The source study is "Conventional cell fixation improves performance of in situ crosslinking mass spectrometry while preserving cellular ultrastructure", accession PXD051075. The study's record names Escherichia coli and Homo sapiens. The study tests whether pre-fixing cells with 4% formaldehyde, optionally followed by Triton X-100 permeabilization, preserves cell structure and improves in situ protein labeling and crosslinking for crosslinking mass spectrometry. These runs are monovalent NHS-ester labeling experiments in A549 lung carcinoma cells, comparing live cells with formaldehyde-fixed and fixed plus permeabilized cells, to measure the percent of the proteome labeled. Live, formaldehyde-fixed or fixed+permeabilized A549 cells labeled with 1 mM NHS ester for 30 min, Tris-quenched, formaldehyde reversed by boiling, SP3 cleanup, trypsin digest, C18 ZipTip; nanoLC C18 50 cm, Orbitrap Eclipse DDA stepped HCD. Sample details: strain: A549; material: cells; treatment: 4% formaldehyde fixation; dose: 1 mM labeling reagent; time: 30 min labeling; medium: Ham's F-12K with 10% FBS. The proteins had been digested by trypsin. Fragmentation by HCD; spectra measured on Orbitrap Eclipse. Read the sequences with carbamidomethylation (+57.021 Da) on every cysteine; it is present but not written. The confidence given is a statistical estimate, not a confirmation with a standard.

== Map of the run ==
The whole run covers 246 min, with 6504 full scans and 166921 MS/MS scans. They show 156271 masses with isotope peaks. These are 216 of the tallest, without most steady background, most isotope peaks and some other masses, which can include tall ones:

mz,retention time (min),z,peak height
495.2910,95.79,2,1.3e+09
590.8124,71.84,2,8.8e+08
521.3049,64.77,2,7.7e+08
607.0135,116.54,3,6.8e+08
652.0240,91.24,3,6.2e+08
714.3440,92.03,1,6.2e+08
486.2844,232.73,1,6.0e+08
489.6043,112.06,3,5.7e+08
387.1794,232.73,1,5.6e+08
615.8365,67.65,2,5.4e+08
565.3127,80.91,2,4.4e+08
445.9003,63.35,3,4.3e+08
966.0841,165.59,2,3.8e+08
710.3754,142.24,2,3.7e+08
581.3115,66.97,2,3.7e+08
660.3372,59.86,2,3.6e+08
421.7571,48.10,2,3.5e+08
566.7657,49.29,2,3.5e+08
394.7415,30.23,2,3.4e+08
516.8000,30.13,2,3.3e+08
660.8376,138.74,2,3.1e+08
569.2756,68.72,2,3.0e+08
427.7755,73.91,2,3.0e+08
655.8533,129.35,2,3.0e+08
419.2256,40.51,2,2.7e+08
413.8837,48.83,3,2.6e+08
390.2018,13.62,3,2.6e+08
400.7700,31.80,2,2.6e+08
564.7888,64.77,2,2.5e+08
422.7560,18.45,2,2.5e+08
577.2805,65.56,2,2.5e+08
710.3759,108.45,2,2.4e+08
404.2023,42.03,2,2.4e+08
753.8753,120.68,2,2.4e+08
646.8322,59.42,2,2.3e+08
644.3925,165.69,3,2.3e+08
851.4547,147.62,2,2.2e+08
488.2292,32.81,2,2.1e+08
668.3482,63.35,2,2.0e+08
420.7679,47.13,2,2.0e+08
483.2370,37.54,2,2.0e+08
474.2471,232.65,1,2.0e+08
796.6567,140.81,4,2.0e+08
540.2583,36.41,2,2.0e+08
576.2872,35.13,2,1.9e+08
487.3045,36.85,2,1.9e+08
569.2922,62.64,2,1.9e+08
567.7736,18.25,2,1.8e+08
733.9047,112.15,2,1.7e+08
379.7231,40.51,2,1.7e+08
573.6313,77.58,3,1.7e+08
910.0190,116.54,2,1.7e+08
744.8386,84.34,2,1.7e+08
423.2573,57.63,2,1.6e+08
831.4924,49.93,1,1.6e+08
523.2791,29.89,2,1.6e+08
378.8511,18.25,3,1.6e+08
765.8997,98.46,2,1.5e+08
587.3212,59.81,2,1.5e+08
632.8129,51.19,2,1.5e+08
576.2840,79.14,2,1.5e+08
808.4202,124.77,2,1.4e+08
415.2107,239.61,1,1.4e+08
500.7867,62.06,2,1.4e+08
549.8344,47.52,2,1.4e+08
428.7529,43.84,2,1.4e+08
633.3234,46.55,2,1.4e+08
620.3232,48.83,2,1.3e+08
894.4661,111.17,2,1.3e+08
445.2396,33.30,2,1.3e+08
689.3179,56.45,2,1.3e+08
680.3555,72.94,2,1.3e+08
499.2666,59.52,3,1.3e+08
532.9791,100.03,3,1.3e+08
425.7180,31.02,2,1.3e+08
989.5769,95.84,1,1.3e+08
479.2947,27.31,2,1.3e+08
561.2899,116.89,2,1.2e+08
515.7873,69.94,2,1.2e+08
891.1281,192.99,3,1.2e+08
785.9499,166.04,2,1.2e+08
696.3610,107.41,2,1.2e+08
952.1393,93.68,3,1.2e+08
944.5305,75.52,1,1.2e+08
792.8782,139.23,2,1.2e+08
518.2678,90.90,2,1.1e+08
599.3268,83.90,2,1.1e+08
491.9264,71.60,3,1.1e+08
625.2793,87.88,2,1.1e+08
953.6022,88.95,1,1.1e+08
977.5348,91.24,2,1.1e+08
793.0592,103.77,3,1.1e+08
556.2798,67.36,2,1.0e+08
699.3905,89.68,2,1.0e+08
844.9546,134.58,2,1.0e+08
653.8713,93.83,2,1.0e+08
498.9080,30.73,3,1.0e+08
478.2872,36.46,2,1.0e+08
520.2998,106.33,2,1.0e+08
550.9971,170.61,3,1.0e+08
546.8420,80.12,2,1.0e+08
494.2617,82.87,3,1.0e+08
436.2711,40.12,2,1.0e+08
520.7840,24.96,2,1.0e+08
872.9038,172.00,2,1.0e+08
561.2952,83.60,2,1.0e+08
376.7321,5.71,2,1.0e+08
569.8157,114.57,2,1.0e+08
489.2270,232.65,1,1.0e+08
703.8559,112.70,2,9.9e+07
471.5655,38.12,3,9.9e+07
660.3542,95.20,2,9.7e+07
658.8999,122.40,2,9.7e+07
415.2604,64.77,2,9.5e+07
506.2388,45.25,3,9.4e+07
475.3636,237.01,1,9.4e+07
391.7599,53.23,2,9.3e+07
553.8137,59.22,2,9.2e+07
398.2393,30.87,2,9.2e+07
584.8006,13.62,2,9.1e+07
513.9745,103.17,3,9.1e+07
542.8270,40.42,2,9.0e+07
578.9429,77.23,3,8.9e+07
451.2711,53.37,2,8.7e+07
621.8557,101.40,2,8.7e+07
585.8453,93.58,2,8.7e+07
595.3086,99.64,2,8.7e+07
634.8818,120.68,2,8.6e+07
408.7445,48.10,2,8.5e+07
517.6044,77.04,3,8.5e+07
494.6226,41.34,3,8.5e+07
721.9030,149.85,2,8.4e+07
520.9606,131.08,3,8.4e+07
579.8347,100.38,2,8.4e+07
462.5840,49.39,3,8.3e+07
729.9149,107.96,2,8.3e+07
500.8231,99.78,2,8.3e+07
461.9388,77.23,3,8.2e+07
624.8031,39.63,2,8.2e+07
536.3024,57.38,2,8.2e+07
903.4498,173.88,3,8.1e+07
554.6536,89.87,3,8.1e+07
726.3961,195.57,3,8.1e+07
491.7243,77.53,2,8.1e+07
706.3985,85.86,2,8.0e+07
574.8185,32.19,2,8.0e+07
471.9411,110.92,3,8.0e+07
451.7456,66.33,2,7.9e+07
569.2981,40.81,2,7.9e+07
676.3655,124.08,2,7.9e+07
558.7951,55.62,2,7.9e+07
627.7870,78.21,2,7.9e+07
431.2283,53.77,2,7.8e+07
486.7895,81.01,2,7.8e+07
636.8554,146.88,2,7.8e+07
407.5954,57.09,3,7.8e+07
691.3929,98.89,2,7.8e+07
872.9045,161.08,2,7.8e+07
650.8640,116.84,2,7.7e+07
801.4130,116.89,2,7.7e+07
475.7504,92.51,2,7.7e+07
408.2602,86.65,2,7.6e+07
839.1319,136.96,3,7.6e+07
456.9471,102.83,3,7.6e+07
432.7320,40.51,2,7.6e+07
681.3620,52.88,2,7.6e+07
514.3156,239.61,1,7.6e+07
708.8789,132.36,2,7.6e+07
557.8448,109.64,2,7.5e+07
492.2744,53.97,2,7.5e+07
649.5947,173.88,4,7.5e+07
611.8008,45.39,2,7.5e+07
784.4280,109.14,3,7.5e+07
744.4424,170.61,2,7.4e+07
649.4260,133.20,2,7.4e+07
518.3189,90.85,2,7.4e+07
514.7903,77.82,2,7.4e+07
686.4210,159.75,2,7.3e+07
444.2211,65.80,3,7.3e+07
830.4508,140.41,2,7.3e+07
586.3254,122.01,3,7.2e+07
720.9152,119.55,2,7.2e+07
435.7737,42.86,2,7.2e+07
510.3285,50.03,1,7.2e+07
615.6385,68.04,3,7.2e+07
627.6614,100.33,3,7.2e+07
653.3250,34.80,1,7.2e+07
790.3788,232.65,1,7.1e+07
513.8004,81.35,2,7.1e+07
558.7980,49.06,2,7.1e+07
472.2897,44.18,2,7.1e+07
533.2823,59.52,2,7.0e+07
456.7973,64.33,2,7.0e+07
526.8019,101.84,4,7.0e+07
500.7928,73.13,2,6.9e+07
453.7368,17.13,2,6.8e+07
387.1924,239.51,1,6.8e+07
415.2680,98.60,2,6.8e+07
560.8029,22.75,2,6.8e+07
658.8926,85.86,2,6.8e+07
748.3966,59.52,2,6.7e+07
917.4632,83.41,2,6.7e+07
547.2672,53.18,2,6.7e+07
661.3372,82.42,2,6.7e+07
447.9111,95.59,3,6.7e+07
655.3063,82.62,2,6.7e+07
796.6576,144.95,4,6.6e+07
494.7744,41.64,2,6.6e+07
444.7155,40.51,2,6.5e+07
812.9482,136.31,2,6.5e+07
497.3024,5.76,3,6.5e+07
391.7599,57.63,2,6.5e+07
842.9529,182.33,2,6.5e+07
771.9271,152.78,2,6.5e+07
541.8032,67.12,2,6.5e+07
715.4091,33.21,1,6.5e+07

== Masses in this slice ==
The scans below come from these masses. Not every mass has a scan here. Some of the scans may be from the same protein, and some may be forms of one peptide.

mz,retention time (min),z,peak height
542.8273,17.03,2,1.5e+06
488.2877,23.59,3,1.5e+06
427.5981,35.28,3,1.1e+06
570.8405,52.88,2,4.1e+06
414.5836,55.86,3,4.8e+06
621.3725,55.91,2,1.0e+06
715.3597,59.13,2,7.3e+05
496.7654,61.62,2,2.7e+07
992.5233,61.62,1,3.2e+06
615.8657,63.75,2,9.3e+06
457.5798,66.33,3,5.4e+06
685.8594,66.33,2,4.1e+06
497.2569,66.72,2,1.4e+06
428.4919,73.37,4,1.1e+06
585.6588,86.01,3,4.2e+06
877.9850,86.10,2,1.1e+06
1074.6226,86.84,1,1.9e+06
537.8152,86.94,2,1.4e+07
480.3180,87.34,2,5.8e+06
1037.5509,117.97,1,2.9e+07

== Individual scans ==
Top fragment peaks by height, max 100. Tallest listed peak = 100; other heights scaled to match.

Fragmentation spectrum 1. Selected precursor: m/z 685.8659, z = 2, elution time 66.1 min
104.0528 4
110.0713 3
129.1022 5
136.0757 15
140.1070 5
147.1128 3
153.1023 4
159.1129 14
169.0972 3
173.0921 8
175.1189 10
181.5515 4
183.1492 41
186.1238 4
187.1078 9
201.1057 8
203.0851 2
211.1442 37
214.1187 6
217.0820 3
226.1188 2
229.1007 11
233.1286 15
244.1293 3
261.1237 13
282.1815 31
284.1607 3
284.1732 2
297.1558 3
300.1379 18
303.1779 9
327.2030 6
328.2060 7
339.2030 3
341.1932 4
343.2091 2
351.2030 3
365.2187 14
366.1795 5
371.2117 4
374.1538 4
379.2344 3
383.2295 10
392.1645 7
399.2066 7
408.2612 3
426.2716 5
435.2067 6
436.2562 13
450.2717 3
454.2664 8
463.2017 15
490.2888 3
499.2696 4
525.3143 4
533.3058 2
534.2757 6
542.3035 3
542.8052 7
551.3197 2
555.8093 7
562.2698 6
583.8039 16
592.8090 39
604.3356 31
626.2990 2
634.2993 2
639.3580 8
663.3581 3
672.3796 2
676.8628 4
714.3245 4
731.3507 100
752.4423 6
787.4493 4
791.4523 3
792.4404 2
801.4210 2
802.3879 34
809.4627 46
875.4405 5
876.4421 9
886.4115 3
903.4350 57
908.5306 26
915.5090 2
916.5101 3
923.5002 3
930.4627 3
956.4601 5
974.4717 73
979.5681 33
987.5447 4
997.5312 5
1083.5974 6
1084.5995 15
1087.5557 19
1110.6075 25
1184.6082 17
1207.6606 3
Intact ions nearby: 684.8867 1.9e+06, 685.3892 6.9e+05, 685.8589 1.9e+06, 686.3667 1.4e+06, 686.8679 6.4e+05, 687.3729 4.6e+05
Putative IDs:
1. YPMAVGLNK[Propionyl]GHK (highly likely)
Ions assigned: immonium M at 104.0528, immonium H at 110.0713, y1-H2O at 129.1022, immonium Y at 136.0757, y1 at 147.1128, a2 at 233.1286, b2 at 261.1237, y2 at 284.1732, internal PMA at 300.1379, y3 at 341.1932, b3-H2O at 374.1538, b3 at 392.1645, internal PMAV at 399.2066, a4 at 435.2067, b4 at 463.2017, y9^2+ at 490.2888, y4 at 525.3143, a5 at 534.2757, y10^2+ at 555.8093, b5 at 562.2698, y11^2+ at 604.3356, y5 at 639.3580, parent-H2O^2+ at 676.8628, y6 at 752.4423, y7-NH3 at 792.4404, y7 at 809.4627, y8 at 908.5306, y9 at 979.5681, b10 at 1087.5557, y10 at 1110.6075, y11 at 1207.6606

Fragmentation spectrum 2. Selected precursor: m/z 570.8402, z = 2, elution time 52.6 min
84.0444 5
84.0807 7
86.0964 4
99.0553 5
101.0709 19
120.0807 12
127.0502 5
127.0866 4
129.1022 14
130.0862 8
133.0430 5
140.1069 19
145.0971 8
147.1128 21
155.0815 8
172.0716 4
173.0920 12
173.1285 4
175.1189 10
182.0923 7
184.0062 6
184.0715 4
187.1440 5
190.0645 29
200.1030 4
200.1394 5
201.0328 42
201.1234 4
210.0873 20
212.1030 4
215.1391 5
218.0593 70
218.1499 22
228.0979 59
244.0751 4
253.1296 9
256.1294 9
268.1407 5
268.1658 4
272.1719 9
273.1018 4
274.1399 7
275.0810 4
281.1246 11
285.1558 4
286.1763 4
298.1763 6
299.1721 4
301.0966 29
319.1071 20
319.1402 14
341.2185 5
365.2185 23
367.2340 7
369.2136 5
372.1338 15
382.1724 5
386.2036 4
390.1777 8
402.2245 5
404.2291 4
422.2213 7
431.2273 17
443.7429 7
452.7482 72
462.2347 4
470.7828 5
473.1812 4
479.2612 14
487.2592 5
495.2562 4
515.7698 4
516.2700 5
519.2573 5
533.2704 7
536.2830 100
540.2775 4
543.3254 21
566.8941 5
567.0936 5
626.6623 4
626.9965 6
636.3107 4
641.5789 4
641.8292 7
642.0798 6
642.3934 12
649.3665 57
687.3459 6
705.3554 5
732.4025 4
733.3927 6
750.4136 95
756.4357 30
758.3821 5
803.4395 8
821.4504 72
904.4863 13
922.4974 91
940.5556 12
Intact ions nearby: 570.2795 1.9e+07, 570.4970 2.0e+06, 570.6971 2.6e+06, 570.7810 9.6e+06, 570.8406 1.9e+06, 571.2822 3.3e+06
Putative IDs:
1. VTK[Propionyl]NVSK[Propionyl]PR (about even)
Ions assigned: a2 at 173.1285, y1 at 175.1189, b2 at 201.1234, y2 at 272.1719, b3-H2O at 367.2340, y7^2+ at 470.7828, y4 at 543.3254, y5 at 642.3934, y6 at 756.4357, y7 at 940.5556

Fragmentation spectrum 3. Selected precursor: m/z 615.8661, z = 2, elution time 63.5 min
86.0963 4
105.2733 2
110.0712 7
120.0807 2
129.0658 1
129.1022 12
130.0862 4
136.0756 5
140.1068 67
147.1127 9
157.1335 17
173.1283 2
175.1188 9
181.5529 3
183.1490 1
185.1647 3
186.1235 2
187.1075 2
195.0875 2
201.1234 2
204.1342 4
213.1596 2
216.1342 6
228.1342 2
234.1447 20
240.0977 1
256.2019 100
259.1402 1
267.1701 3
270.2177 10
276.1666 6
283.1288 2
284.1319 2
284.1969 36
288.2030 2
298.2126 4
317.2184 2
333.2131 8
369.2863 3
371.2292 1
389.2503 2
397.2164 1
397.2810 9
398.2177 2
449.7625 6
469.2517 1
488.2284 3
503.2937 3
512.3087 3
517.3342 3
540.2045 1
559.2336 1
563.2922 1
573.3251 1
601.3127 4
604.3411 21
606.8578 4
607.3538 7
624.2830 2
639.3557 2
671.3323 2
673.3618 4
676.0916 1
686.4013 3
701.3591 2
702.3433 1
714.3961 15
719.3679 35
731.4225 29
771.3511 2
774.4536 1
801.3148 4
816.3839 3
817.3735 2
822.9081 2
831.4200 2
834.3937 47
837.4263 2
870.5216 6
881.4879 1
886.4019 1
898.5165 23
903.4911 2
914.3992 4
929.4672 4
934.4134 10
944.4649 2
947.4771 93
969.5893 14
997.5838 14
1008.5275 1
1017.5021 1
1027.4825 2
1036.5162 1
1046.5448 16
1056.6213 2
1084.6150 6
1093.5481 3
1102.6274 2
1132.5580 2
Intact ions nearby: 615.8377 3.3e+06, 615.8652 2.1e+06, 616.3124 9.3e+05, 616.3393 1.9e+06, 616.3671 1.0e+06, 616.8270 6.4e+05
Putative IDs:
1. RAMELLK[Propionyl]VSK (highly likely)
Ions assigned: immonium L/I at 86.0963, y1-H2O at 129.1022, y1-NH3 at 130.0862, y1 at 147.1127, y2-H2O at 216.1342, y2 at 234.1447, y3 at 333.2131, b7^2+ at 449.7625, b4 at 488.2284, y4 at 517.3342, b5 at 601.3127, parent-H2O^2+ at 606.8578, parent-NH3^2+ at 607.3538, a6 at 686.4013, b6 at 714.3961, a7 at 870.5216, b7-NH3 at 881.4879, b7 at 898.5165, a8 at 969.5893, b8 at 997.5838, y9-H2O at 1056.6213, b9 at 1084.6150

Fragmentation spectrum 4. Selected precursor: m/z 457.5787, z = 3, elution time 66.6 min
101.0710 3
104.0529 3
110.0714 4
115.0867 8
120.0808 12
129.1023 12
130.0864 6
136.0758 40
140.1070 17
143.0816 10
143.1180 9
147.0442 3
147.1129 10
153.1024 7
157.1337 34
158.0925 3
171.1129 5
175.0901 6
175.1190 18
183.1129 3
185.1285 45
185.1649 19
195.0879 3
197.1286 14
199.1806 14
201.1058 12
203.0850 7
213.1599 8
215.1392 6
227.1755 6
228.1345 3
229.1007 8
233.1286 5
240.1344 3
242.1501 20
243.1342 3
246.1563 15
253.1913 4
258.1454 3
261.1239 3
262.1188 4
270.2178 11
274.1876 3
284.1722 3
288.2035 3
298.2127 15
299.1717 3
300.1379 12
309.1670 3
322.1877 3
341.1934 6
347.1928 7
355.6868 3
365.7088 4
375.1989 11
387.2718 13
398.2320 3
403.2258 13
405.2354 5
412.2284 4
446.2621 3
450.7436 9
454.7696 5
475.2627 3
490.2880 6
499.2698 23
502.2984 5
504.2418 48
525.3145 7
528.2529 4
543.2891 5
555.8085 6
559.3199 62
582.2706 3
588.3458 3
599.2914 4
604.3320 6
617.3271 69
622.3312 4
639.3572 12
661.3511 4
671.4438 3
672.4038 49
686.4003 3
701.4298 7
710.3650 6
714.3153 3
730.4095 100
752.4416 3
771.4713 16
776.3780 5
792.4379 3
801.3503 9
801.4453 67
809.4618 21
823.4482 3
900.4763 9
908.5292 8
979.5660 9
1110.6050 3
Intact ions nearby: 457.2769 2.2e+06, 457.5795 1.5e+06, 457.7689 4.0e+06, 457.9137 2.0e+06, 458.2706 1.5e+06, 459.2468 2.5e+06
Same neutral mass as scan 1, at another charge and at about the same time. Shared peaks include scan 1's y6, y7, y8, y9, y9^2+, y10, y10^2+ and y11^2+.
Putative IDs:
1. YPMAVGLNK[Propionyl]GHK (more likely than not)
Ions assigned: immonium M at 104.0529, immonium H at 110.0714, y1-H2O at 129.1023, y1-NH3 at 130.0864, immonium Y at 136.0758, y1 at 147.1129, a2 at 233.1286, b2 at 261.1239, y2 at 284.1722, y3 at 341.1934, y11^3+ at 403.2258, y7^2+ at 405.2354, y8^2+ at 454.7696, y9^2+ at 490.2880, y4 at 525.3145, y10^2+ at 555.8085, y11^2+ at 604.3320, y5-NH3 at 622.3312, y5 at 639.3572, y6 at 752.4416, y7-NH3 at 792.4379, y7 at 809.4618, y8 at 908.5292, y9 at 979.5660, y10 at 1110.6050

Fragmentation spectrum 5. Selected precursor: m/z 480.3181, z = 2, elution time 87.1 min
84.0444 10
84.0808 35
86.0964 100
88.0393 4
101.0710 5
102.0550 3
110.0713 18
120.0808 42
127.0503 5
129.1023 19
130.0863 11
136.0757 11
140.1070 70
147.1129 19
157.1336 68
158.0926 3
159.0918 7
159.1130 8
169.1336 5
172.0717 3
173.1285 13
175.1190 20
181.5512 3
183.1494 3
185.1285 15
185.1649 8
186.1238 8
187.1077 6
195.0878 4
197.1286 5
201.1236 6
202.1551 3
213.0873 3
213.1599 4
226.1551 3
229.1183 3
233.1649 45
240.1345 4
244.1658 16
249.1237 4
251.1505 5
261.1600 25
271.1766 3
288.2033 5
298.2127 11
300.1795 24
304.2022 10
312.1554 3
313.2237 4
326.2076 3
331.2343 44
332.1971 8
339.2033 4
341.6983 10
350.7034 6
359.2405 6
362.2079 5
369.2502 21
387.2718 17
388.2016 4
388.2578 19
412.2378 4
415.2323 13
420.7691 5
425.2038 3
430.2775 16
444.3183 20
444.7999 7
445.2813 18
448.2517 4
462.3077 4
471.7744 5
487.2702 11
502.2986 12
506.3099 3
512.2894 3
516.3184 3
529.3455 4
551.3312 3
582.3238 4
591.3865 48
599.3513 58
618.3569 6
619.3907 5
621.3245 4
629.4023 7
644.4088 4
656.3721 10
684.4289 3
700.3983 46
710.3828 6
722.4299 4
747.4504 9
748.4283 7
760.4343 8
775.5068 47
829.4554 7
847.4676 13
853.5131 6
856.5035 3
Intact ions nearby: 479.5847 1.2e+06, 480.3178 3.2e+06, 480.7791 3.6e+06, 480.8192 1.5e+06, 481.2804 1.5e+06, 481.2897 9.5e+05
Putative IDs:
1. ALK[Propionyl]FIK[Propionyl]K (highly likely)
Ions assigned: immonium K-NH3 at 84.0808, immonium L/I at 86.0964, immonium F at 120.0808, y1-H2O at 129.1023, y1-NH3 at 130.0863, y1 at 147.1129, a2 at 157.1336, b2 at 185.1285, y2-H2O at 313.2237, y2 at 331.2343, b3 at 369.2502, y5^2+ at 388.2578, y3 at 444.3183, y6^2+ at 444.7999, internal LK[Propionyl]F at 445.2813, b4 at 516.3184, y4 at 591.3865, b5 at 629.4023, y5 at 775.5068

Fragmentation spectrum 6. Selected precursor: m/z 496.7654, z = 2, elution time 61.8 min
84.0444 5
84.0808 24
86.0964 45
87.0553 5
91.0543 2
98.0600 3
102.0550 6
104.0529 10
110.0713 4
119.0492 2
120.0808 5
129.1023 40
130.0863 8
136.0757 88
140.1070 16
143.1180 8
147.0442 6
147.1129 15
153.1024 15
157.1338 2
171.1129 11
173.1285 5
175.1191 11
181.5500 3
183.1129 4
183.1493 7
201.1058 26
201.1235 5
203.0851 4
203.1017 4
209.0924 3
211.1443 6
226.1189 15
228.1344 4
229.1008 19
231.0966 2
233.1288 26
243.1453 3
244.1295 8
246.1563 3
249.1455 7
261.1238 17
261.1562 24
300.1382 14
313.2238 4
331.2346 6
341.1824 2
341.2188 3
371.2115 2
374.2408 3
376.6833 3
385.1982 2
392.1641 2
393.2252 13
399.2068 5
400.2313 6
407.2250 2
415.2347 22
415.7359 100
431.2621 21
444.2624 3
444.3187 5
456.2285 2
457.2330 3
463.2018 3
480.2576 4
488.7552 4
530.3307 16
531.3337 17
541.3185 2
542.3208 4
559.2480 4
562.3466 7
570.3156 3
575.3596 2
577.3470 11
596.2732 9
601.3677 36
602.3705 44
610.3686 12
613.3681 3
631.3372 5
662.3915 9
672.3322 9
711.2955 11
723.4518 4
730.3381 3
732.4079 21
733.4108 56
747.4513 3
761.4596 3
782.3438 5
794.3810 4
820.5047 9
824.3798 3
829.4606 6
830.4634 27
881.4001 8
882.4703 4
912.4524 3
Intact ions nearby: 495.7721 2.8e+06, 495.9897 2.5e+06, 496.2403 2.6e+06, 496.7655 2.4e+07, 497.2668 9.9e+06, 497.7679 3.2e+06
Against scan 1, the neutral mass is about 378.20 Da lighter. The peaks in common include scan 1's b2, b3, b4 and y1. Shifted by that mass: scan 1's y5 to 261.1562 (y2 here), y6 to 374.2408 (y3 here), y7 to 431.2621 (y4 here), y8 to 530.3307 (y5 here), y9 to 601.3677 (y6 here).
Putative IDs:
1. YPMAVGLNK (almost certain)
Ions assigned: immonium K-NH3 at 84.0808, immonium L/I at 86.0964, immonium N at 87.0553, immonium M at 104.0529, y1-H2O at 129.1023, y1-NH3 at 130.0863, immonium Y at 136.0757, y1 at 147.1129, internal AVG at 228.1344, a2 at 233.1288, y2-H2O at 243.1453, y2-NH3 at 244.1295, b2 at 261.1238, y2 at 261.1562, internal PMA at 300.1382, internal AVGL at 341.2188, y3 at 374.2408, b3 at 392.1641, internal PMAV at 399.2068, y8^2+ at 415.2347, y4 at 431.2621, internal PMAVG at 456.2285, b4 at 463.2018, y5 at 530.3307, y6 at 601.3677, y7 at 732.4079, y8 at 829.4606

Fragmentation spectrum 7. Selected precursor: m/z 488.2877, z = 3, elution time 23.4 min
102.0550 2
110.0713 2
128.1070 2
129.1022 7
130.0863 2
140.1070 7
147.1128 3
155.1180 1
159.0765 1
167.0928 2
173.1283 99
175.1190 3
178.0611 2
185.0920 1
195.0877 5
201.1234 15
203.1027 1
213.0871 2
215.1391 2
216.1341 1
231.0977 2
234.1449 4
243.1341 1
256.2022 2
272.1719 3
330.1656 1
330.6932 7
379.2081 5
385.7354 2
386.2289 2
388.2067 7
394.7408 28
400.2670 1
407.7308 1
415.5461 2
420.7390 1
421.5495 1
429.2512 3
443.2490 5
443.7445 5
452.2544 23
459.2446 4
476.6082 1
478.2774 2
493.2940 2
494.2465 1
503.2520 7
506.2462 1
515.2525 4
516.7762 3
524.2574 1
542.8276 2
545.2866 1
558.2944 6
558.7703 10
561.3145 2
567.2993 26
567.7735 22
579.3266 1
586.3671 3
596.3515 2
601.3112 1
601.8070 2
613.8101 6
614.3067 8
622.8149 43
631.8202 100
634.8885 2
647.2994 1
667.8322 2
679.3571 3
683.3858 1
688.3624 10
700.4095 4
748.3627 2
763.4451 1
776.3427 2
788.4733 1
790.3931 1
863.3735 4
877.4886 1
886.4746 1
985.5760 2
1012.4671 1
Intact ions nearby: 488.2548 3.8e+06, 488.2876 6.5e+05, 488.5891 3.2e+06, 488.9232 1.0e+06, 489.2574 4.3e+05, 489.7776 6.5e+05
Putative IDs:
1. GHK[Propionyl]VTK[Propionyl]NVSKPR (about even)
Ions assigned: immonium H at 110.0713, a2 at 167.0928, y1 at 175.1190, b2 at 195.0877, y2 at 272.1719, b3 at 379.2081, y3 at 400.2670, b4 at 478.2774, y8^2+ at 493.2940, y9^2+ at 542.8276, b5-H2O at 561.3145, b5 at 579.3266, y5 at 586.3671, b10^2+ at 596.3515, y10^2+ at 634.8885, y6-NH3 at 683.3858, y6 at 700.4095, b6 at 763.4451, b7 at 877.4886, y8 at 985.5760

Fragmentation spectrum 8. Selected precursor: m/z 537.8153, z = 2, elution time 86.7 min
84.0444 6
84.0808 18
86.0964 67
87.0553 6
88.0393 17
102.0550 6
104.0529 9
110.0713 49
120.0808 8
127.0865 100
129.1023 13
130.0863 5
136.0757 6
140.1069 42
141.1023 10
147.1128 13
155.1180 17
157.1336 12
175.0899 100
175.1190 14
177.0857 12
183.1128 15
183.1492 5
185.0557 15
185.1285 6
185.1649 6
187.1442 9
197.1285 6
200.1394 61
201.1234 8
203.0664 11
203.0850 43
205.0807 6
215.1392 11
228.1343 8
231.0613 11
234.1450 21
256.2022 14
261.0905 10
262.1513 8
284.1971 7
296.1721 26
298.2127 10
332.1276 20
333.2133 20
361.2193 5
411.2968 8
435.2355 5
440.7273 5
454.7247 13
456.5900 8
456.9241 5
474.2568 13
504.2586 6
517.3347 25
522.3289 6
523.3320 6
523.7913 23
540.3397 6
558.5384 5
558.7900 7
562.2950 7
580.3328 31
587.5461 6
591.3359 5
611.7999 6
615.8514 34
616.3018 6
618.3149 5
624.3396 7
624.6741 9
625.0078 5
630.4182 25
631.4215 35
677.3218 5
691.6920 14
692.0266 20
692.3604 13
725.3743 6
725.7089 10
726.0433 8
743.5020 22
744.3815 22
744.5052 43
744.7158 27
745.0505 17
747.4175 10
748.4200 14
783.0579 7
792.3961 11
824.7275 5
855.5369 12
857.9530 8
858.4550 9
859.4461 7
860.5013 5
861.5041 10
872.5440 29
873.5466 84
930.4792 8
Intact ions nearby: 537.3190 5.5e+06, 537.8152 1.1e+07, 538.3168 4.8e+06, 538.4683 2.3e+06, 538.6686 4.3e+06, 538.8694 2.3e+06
Against scan 3, this peptide measures about 156.10 Da lighter. The peaks in common include scan 3's y1, y2, y3 and y4. Shifted by that mass: scan 3's b4 to 332.1276 (b3 here).
Putative IDs:
1. AMELLK[Propionyl]VSK (highly likely)
Ions assigned: immonium E-H2O at 84.0444, immonium K-NH3 at 84.0808, immonium L/I at 86.0964, immonium E at 102.0550, immonium M at 104.0529, y1-H2O at 129.1023, y1-NH3 at 130.0863, y1 at 147.1128, a2 at 175.0899, b2 at 203.0850, y2 at 234.1450, b3 at 332.1276, y3 at 333.2133, internal LLK[Propionyl] at 411.2968, y4 at 517.3347, internal ELLK[Propionyl] at 540.3397, y5 at 630.4182, y6 at 743.5020, y7 at 872.5440

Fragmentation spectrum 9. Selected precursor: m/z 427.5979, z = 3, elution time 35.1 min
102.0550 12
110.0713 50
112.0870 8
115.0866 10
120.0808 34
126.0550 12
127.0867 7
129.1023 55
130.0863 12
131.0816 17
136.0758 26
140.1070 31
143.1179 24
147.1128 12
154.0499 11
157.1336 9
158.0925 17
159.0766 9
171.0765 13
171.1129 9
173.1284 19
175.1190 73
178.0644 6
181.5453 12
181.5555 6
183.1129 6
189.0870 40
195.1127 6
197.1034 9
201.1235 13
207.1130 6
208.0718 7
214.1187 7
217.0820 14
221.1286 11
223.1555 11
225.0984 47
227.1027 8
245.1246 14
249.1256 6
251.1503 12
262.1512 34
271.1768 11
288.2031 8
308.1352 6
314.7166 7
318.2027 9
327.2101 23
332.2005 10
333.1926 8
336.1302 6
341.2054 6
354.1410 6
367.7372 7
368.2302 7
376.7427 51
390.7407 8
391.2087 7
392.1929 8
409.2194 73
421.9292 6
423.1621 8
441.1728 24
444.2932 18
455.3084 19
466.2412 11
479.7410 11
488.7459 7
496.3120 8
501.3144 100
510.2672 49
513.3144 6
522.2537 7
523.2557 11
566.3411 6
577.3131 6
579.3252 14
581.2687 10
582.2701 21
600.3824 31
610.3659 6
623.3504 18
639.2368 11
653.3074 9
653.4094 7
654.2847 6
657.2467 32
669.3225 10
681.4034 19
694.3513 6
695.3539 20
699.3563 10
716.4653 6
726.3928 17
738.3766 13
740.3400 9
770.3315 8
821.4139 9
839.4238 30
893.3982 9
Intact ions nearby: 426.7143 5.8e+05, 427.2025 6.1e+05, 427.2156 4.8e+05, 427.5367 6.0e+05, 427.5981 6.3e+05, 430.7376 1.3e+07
Putative IDs:
1. GLRKPEVGGVIR (almost certain)
Ions assigned: immonium E at 102.0550, immonium R-NH3 at 112.0870, a2 at 143.1179, y1-NH3 at 158.0925, b2 at 171.1129, y1 at 175.1190, internal VGG at 214.1187, y2-NH3 at 271.1768, y2 at 288.2031, b3 at 327.2101, b6-H2O^2+ at 332.2005, b6^2+ at 341.2054, b7^2+ at 390.7407, y4 at 444.2932, b4 at 455.3084, y5 at 501.3144, y6 at 600.3824, a6 at 653.4094, b6 at 681.4034
Probably co-isolated: SESHTDLTFSR, charge 3, m/z 427.20; its peaks: b2 at 217.0820, y2 at 262.1512, y3 at 409.2194, b4 at 441.1728, y4 at 510.2672, y5 at 623.3504, b6 at 657.2467, y6 at 738.3766, b7 at 770.3315, y7 at 839.4238

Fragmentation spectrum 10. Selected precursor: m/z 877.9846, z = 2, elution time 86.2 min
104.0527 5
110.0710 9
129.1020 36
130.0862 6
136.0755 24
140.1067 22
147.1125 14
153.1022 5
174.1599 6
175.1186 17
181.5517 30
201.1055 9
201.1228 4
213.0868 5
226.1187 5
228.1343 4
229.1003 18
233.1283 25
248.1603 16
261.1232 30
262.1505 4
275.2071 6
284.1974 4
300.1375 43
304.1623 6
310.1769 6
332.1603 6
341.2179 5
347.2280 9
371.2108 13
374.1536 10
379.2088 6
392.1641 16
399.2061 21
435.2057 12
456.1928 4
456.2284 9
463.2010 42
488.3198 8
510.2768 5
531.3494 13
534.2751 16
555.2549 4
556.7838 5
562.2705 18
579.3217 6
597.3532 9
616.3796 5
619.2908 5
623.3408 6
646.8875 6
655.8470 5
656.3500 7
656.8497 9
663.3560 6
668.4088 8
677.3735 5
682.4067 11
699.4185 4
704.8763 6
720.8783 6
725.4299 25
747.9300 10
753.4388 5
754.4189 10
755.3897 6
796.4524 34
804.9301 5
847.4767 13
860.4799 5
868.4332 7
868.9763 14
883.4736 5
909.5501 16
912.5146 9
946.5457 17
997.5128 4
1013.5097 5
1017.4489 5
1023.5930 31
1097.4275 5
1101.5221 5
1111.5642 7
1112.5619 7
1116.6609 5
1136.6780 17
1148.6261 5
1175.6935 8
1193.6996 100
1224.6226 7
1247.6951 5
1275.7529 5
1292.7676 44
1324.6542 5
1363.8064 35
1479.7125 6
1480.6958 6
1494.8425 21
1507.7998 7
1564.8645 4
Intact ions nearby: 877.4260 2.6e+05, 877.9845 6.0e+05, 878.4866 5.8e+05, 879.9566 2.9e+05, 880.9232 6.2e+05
Against scan 1, the neutral mass is about 384.24 Da heavier. Shared peaks include that scan's b2, b3, b4, b5 and y1. Moved by the same mass: scan 1's y2 to 668.4088 (y5 here), y3 to 725.4299 (y6 here), y4 to 909.5501 (y7 here), y5 to 1023.5930 (y8 here), y6 to 1136.6780 (y9 here).
Putative IDs:
1. YPMAVGLNK[Propionyl]GHK[Propionyl]VTK (highly likely)
Ions assigned: immonium M at 104.0527, immonium H at 110.0710, y1-H2O at 129.1020, y1-NH3 at 130.0862, immonium Y at 136.0755, y1 at 147.1125, internal PM-CO at 201.1055, internal VT at 201.1228, internal LN at 228.1343, internal PM at 229.1003, a2 at 233.1283, y2 at 248.1603, b2 at 261.1232, internal K[Propionyl]V at 284.1974, internal PMA at 300.1375, internal AVGL at 341.2179, y3 at 347.2280, b3-H2O at 374.1536, internal K[Propionyl]GH at 379.2088, b3 at 392.1641, internal PMAV at 399.2061, a4 at 435.2057, internal PMAVG at 456.2284, b4 at 463.2010, y4 at 531.3494, a5 at 534.2751, b5 at 562.2705, y10^2+ at 597.3532, b6 at 619.2908, y11^2+ at 646.8875, y5 at 668.4088, y12^2+ at 682.4067, b12^2+ at 704.8763, y6 at 725.4299, y13^2+ at 747.9300, y14^2+ at 796.4524, b14^2+ at 804.9301, parent-H2O^2+ at 868.9763, y7 at 909.5501, b9-NH3 at 1013.5097, y8 at 1023.5930, y9 at 1136.6780, y10-H2O at 1175.6935, y10 at 1193.6996, b11 at 1224.6226, y11 at 1292.7676, y12 at 1363.8064, y13 at 1494.8425, b13 at 1507.7998

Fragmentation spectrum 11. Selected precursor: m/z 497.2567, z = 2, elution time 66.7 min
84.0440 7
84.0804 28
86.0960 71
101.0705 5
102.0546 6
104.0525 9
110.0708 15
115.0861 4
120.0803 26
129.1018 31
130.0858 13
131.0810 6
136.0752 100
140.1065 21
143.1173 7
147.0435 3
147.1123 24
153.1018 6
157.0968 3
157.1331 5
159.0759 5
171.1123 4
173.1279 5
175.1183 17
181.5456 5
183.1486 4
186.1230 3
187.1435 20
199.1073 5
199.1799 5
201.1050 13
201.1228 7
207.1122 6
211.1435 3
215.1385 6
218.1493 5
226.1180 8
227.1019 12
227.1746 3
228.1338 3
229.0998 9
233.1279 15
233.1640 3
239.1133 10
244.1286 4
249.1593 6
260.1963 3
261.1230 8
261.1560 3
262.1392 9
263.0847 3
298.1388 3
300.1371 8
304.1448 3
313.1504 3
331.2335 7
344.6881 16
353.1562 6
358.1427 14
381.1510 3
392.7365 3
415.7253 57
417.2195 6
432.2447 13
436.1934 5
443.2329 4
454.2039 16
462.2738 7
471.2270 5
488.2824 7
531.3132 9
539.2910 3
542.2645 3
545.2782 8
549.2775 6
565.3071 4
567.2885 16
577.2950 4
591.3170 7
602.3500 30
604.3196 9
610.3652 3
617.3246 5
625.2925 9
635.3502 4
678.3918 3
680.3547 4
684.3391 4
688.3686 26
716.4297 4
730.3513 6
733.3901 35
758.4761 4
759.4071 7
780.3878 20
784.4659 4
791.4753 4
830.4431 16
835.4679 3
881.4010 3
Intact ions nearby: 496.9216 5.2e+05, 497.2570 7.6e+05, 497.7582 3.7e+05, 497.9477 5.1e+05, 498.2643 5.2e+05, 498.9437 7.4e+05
Relative to scan 6, this peptide measures about 0.98 Da heavier. The peaks in common include scan 6's b2 and y1. Shifted by that mass: that scan's y2 to 262.1392, y4 to 432.2447, y5 to 531.3132, y6 to 602.3500, y7 to 733.3901.
Putative IDs:
1. YPMAVGLN[Deamidated]K (almost certain)
Ions assigned: immonium K-NH3 at 84.0804, immonium L/I at 86.0960, immonium M at 104.0525, y1-H2O at 129.1018, y1-NH3 at 130.0858, immonium Y at 136.0752, y1 at 147.1123, internal AVG at 228.1338, a2 at 233.1279, y2-H2O at 244.1286, b2 at 261.1230, y2 at 262.1392, internal PMA at 300.1371, y8^2+ at 415.7253, y4 at 432.2447, y5 at 531.3132, y6 at 602.3500, y7 at 733.3901, y8 at 830.4431

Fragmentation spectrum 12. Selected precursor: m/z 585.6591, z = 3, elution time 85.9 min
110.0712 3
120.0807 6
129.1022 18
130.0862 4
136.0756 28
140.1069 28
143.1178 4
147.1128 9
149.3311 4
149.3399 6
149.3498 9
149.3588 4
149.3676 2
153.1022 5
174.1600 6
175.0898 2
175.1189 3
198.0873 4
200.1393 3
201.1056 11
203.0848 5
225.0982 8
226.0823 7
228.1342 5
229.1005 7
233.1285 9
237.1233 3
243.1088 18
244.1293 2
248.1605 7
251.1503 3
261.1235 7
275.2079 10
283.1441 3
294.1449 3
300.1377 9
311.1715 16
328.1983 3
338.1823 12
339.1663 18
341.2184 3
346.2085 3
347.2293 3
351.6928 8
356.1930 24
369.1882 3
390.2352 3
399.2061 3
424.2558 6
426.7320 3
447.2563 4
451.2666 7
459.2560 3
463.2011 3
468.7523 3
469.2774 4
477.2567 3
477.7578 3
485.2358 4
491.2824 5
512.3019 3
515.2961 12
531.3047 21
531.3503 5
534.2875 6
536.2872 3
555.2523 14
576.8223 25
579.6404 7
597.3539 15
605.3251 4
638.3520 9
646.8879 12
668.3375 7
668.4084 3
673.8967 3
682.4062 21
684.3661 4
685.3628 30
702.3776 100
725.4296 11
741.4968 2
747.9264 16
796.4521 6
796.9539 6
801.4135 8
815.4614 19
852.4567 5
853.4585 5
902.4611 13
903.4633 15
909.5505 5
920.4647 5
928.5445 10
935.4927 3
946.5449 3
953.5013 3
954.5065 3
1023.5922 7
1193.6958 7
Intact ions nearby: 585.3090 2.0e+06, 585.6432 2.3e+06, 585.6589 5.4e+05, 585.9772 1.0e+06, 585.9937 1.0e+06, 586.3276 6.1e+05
The same neutral mass as scan 10, at another charge and at about the same time. The peaks in common include scan 10's y7, y8, y10, y10^2+, y11^2+, y12^2+, y13^2+ and y14^2+.
Putative IDs:
1. YPMAVGLNK[Propionyl]GHK[Propionyl]VTK (highly likely)
Ions assigned: immonium H at 110.0712, y1-H2O at 129.1022, y1-NH3 at 130.0862, immonium Y at 136.0756, y1 at 147.1128, internal AVG at 228.1342, a2 at 233.1285, y2 at 248.1605, b2 at 261.1235, internal PMA at 300.1377, internal AVGL at 341.2184, y3 at 347.2293, internal NK[Propionyl]G at 356.1930, internal PMAV at 399.2061, b4 at 463.2011, internal GLNK[Propionyl] at 469.2774, y8^2+ at 512.3019, y14^3+ at 531.3047, y4 at 531.3503, y10^2+ at 597.3539, y11^2+ at 646.8879, y5 at 668.4084, y12-NH3^2+ at 673.8967, y12^2+ at 682.4062, y6 at 725.4296, y13^2+ at 747.9264, y14^2+ at 796.4521, y14^2+ iso1 at 796.9539, y7 at 909.5505, y8 at 1023.5922, y10 at 1193.6958

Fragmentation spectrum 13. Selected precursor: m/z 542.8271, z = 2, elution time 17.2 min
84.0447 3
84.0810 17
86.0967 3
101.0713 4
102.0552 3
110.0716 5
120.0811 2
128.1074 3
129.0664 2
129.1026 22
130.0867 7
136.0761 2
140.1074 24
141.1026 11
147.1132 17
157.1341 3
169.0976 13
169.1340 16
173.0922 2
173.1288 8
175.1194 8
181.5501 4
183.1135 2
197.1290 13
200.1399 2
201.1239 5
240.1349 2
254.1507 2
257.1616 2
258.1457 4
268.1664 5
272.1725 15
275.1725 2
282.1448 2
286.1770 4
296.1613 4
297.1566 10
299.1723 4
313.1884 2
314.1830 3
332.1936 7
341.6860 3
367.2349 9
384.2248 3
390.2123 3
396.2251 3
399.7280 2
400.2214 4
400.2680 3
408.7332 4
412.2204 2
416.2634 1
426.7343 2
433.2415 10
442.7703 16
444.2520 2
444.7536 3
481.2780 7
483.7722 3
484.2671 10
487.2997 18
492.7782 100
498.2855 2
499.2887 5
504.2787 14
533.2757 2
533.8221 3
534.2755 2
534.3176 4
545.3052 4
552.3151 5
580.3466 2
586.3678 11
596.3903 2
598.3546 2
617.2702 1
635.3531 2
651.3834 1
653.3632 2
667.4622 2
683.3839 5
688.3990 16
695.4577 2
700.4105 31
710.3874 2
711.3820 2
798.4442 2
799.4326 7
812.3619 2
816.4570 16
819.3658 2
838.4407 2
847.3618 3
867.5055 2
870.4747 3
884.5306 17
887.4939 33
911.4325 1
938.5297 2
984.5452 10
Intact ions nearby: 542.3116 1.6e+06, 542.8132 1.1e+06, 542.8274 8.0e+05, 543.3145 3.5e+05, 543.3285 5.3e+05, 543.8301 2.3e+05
Putative IDs:
1. VTK[Propionyl]NVSKPR (highly likely)
Ions assigned: immonium K-NH3 at 84.0810, a2 at 173.1288, y1 at 175.1194, b2-H2O at 183.1135, b2 at 201.1239, y2 at 272.1725, internal SKP at 313.1884, b3-H2O at 367.2349, internal TK[Propionyl]N at 400.2214, y3 at 400.2680, y7^2+ at 442.7703, b4-H2O at 481.2780, y4 at 487.2997, b4 at 499.2887, parent-H2O^2+ at 533.8221, parent-NH3^2+ at 534.3176, b5-H2O at 580.3466, y5 at 586.3678, b5 at 598.3546, y6-NH3 at 683.3839, y6 at 700.4105, y7-NH3 at 867.5055, y7 at 884.5306

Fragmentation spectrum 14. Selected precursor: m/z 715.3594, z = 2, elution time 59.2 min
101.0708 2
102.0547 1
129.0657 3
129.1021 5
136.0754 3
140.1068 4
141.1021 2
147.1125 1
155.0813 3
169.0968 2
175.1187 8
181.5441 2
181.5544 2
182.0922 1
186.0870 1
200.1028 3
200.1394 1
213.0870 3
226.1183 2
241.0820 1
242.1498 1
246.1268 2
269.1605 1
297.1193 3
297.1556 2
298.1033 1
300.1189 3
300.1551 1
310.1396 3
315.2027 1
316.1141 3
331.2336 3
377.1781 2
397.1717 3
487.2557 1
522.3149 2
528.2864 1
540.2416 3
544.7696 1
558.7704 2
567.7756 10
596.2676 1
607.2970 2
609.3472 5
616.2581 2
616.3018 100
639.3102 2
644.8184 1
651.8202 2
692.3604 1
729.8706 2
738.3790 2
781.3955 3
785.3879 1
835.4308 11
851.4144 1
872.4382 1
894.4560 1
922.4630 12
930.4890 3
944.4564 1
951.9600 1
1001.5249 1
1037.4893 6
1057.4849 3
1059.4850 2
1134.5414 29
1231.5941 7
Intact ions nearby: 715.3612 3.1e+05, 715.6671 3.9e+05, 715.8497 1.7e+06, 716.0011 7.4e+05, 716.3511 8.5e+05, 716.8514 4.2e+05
Putative IDs:
1. EADLAAQEEAAK[Propionyl]K (about even)
Ions assigned: immonium Q at 101.0708, a1 at 102.0547, y1-H2O at 129.1021, y1 at 147.1125, b3-H2O at 298.1033, b3 at 316.1141, y2 at 331.2336, y8 at 930.4890, y9 at 1001.5249

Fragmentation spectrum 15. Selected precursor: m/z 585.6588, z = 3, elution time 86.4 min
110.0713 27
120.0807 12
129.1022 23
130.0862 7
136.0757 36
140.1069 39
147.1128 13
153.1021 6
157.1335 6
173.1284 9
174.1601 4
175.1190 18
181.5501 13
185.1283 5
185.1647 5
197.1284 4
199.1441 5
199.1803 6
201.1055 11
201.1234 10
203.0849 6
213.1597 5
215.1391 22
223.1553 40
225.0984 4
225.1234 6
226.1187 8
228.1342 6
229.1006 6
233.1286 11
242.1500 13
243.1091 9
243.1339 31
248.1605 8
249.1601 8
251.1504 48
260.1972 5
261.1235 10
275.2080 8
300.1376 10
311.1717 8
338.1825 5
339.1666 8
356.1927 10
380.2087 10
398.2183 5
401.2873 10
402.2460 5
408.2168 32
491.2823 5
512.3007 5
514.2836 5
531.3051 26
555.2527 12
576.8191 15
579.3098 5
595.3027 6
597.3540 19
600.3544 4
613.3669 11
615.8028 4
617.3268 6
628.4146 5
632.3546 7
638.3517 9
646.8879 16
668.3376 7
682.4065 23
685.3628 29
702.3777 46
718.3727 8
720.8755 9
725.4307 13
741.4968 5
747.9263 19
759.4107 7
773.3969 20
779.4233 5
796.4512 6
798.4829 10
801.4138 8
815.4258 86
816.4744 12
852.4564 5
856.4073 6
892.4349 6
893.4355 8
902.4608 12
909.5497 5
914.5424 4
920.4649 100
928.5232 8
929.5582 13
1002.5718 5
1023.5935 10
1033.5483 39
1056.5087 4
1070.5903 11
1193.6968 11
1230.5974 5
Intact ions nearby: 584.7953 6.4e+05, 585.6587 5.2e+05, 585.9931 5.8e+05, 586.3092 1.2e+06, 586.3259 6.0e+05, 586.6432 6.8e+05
Same neutral mass as scan 10, at another charge and at about the same time. The peaks in common include that scan's y7, y8, y10, y10^2+, y11^2+, y12^2+, y13^2+ and y14^2+.
Putative IDs:
1. YPMAVGLNK[Propionyl]GHK[Propionyl]VTK (highly likely)
Ions assigned: immonium H at 110.0713, y1-H2O at 129.1022, y1-NH3 at 130.0862, immonium Y at 136.0757, y1 at 147.1128, a2 at 233.1286, y2 at 248.1605, b2 at 261.1235, y8^2+ at 512.3007, y14^3+ at 531.3051, y10^2+ at 597.3540, y11^2+ at 646.8879, y12^2+ at 682.4065, y6 at 725.4307, y13^2+ at 747.9263, y14^2+ at 796.4512, y7 at 909.5497, y8 at 1023.5935, y10 at 1193.6968

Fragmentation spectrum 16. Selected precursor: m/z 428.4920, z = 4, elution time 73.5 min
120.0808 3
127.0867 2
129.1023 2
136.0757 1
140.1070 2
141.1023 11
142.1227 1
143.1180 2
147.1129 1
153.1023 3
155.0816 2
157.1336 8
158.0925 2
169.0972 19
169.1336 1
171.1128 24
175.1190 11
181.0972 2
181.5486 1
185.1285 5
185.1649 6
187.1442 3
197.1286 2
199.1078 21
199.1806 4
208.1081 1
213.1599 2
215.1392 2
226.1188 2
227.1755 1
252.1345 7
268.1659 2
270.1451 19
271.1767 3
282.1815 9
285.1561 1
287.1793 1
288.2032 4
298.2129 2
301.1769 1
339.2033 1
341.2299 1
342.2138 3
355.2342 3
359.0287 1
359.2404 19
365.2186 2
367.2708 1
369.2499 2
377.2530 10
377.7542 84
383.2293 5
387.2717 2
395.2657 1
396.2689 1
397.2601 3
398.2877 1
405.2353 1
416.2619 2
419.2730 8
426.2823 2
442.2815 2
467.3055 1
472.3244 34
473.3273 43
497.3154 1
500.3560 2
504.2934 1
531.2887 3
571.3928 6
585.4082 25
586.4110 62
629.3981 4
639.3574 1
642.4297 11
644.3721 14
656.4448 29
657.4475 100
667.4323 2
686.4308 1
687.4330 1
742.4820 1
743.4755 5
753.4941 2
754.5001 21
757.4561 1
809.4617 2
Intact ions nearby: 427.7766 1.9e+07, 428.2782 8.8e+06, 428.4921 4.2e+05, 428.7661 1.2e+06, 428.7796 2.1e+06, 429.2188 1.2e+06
Putative IDs:
1. ALRYPMAVGLNK[Propionyl]GHK (less likely)
2. LALPESNRSNIEVLR (less likely)
3. ALRYPMAVGLNKGHK[Propionyl] (less likely)
Ions assigned for the first candidate: y1-H2O at 129.1023, immonium Y at 136.0757, y1 at 147.1129, a2 at 157.1336, b2 at 185.1285, b5^2+ at 301.1769, b3 at 341.2299, y7^2+ at 405.2353, b4 at 504.2934, y5 at 639.3574, y7 at 809.4617

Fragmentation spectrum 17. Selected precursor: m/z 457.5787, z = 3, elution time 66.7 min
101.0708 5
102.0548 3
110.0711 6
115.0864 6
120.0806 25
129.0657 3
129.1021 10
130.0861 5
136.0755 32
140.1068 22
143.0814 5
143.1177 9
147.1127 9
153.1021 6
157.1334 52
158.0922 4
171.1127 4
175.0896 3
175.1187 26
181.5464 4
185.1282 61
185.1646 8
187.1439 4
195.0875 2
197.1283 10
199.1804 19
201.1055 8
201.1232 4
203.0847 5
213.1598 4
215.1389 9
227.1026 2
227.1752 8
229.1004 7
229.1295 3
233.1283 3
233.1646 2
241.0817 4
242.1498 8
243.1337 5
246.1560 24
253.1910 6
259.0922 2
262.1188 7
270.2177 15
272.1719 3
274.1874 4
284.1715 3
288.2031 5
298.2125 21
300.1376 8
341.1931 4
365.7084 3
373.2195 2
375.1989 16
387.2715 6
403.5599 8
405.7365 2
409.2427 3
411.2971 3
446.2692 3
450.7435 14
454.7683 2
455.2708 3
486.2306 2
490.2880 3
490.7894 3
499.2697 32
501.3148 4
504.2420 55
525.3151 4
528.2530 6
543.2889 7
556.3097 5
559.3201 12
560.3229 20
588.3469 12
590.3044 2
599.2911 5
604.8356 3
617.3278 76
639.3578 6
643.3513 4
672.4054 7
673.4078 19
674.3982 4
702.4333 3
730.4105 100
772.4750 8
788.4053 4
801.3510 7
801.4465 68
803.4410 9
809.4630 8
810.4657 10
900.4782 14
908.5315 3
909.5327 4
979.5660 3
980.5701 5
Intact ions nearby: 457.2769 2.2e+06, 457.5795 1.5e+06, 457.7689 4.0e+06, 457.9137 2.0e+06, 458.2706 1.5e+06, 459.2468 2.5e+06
Putative IDs:
1. YPMAVGLNK[Propionyl]GHK (about even)
Ions assigned: immonium H at 110.0711, y1-H2O at 129.1021, y1-NH3 at 130.0861, immonium Y at 136.0755, y1 at 147.1127, a2 at 233.1283, y2 at 284.1715, y3 at 341.1931, y8^2+ at 454.7683, y9^2+ at 490.2880, y9^2+ iso1 at 490.7894, y4 at 525.3151, y5 at 639.3578, y7 at 809.4630, y8 at 908.5315, y9 at 979.5660

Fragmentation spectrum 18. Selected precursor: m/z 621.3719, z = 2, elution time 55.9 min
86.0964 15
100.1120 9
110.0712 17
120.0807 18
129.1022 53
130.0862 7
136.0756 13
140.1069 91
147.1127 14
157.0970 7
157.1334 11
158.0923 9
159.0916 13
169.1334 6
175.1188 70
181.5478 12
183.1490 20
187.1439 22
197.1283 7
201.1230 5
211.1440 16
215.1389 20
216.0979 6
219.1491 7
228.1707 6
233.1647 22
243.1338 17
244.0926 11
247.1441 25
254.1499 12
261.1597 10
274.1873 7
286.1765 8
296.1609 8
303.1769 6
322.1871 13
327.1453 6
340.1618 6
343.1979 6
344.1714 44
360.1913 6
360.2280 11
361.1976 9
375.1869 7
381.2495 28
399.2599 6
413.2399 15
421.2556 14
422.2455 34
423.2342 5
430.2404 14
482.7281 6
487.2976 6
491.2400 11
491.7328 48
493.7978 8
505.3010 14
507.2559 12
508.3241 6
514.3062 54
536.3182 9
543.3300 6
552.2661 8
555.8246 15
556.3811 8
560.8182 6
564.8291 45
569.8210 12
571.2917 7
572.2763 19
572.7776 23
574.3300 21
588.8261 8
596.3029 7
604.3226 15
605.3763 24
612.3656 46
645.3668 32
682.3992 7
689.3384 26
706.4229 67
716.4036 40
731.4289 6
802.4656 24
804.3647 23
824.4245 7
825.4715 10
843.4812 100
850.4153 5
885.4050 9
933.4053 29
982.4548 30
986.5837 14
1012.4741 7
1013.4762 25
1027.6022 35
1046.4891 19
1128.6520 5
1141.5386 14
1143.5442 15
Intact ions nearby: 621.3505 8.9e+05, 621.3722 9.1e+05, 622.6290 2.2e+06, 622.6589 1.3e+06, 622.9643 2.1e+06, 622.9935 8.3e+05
Putative IDs:
1. LTK[Propionyl]HTK[Propionyl]FVR (highly likely)
Ions assigned: immonium L/I at 86.0964, immonium H at 110.0712, immonium F at 120.0807, y1-NH3 at 158.0923, y1 at 175.1188, a2 at 187.1439, b2-H2O at 197.1283, b2 at 215.1389, y2 at 274.1873, b3-H2O at 381.2495, b3 at 399.2599, y6-H2O^2+ at 413.2399, y3 at 421.2556, y6^2+ at 422.2455, internal TK[Propionyl]H at 423.2342, y7-H2O^2+ at 505.3010, a4 at 508.3241, y7^2+ at 514.3062, b4 at 536.3182, y8-H2O^2+ at 555.8246, y8^2+ at 564.8291, y4 at 605.3763, parent-H2O^2+ at 612.3656, y5 at 706.4229, y6-H2O at 825.4715, y6 at 843.4812, y7 at 1027.6022, y8 at 1128.6520

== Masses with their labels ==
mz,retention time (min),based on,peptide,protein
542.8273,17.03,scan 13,VTK[Propionyl]NVSKPR,RPL36
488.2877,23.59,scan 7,GHK[Propionyl]VTK[Propionyl]NVSKPR (only a guess),"RPL36, if the peptide is right"
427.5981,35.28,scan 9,GLRKPEVGGVIR,MRPL11
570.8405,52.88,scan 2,VTK[Propionyl]NVSK[Propionyl]PR (only a guess),"RPL36, if the peptide is right"
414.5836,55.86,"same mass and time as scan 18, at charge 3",LTK[Propionyl]HTK[Propionyl]FVR,RPL36
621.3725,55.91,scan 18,LTK[Propionyl]HTK[Propionyl]FVR,RPL36
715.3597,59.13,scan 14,EADLAAQEEAAK[Propionyl]K (only a guess),"MRPL11, if the peptide is right"
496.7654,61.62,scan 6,YPMAVGLNK,RPL36
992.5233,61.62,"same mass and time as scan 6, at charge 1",YPMAVGLNK,RPL36
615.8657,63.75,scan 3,RAMELLK[Propionyl]VSK,RPL36
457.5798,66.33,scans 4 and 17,YPMAVGLNK[Propionyl]GHK (uncertain),"RPL36, if the peptide is right"
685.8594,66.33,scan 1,YPMAVGLNK[Propionyl]GHK,RPL36
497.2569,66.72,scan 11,YPMAVGLN[Deamidated]K,RPL36
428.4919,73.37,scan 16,ALRYPMAVGLNK[Propionyl]GHK (only a guess),"RPL36, if the peptide is right"
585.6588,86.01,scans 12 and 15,YPMAVGLNK[Propionyl]GHK[Propionyl]VTK,RPL36
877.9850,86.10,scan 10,YPMAVGLNK[Propionyl]GHK[Propionyl]VTK,RPL36
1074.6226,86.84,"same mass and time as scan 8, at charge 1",AMELLK[Propionyl]VSK,RPL36
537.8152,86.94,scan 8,AMELLK[Propionyl]VSK,RPL36
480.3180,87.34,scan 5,ALK[Propionyl]FIK[Propionyl]K,RPL36
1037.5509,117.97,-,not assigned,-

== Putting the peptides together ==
- Scans 1, 3, 5, 6, 8, 10, 11, 12, 13, 15 and 18: 8 peptides of Large ribosomal subunit protein eL36 (RPL36, Q9Y3U8). These scans cover residues 5-25, 33-41, 56-65 and 69-75 of its 105 residues. Scans 2, 4, 7, 16 and 17 may belong here too.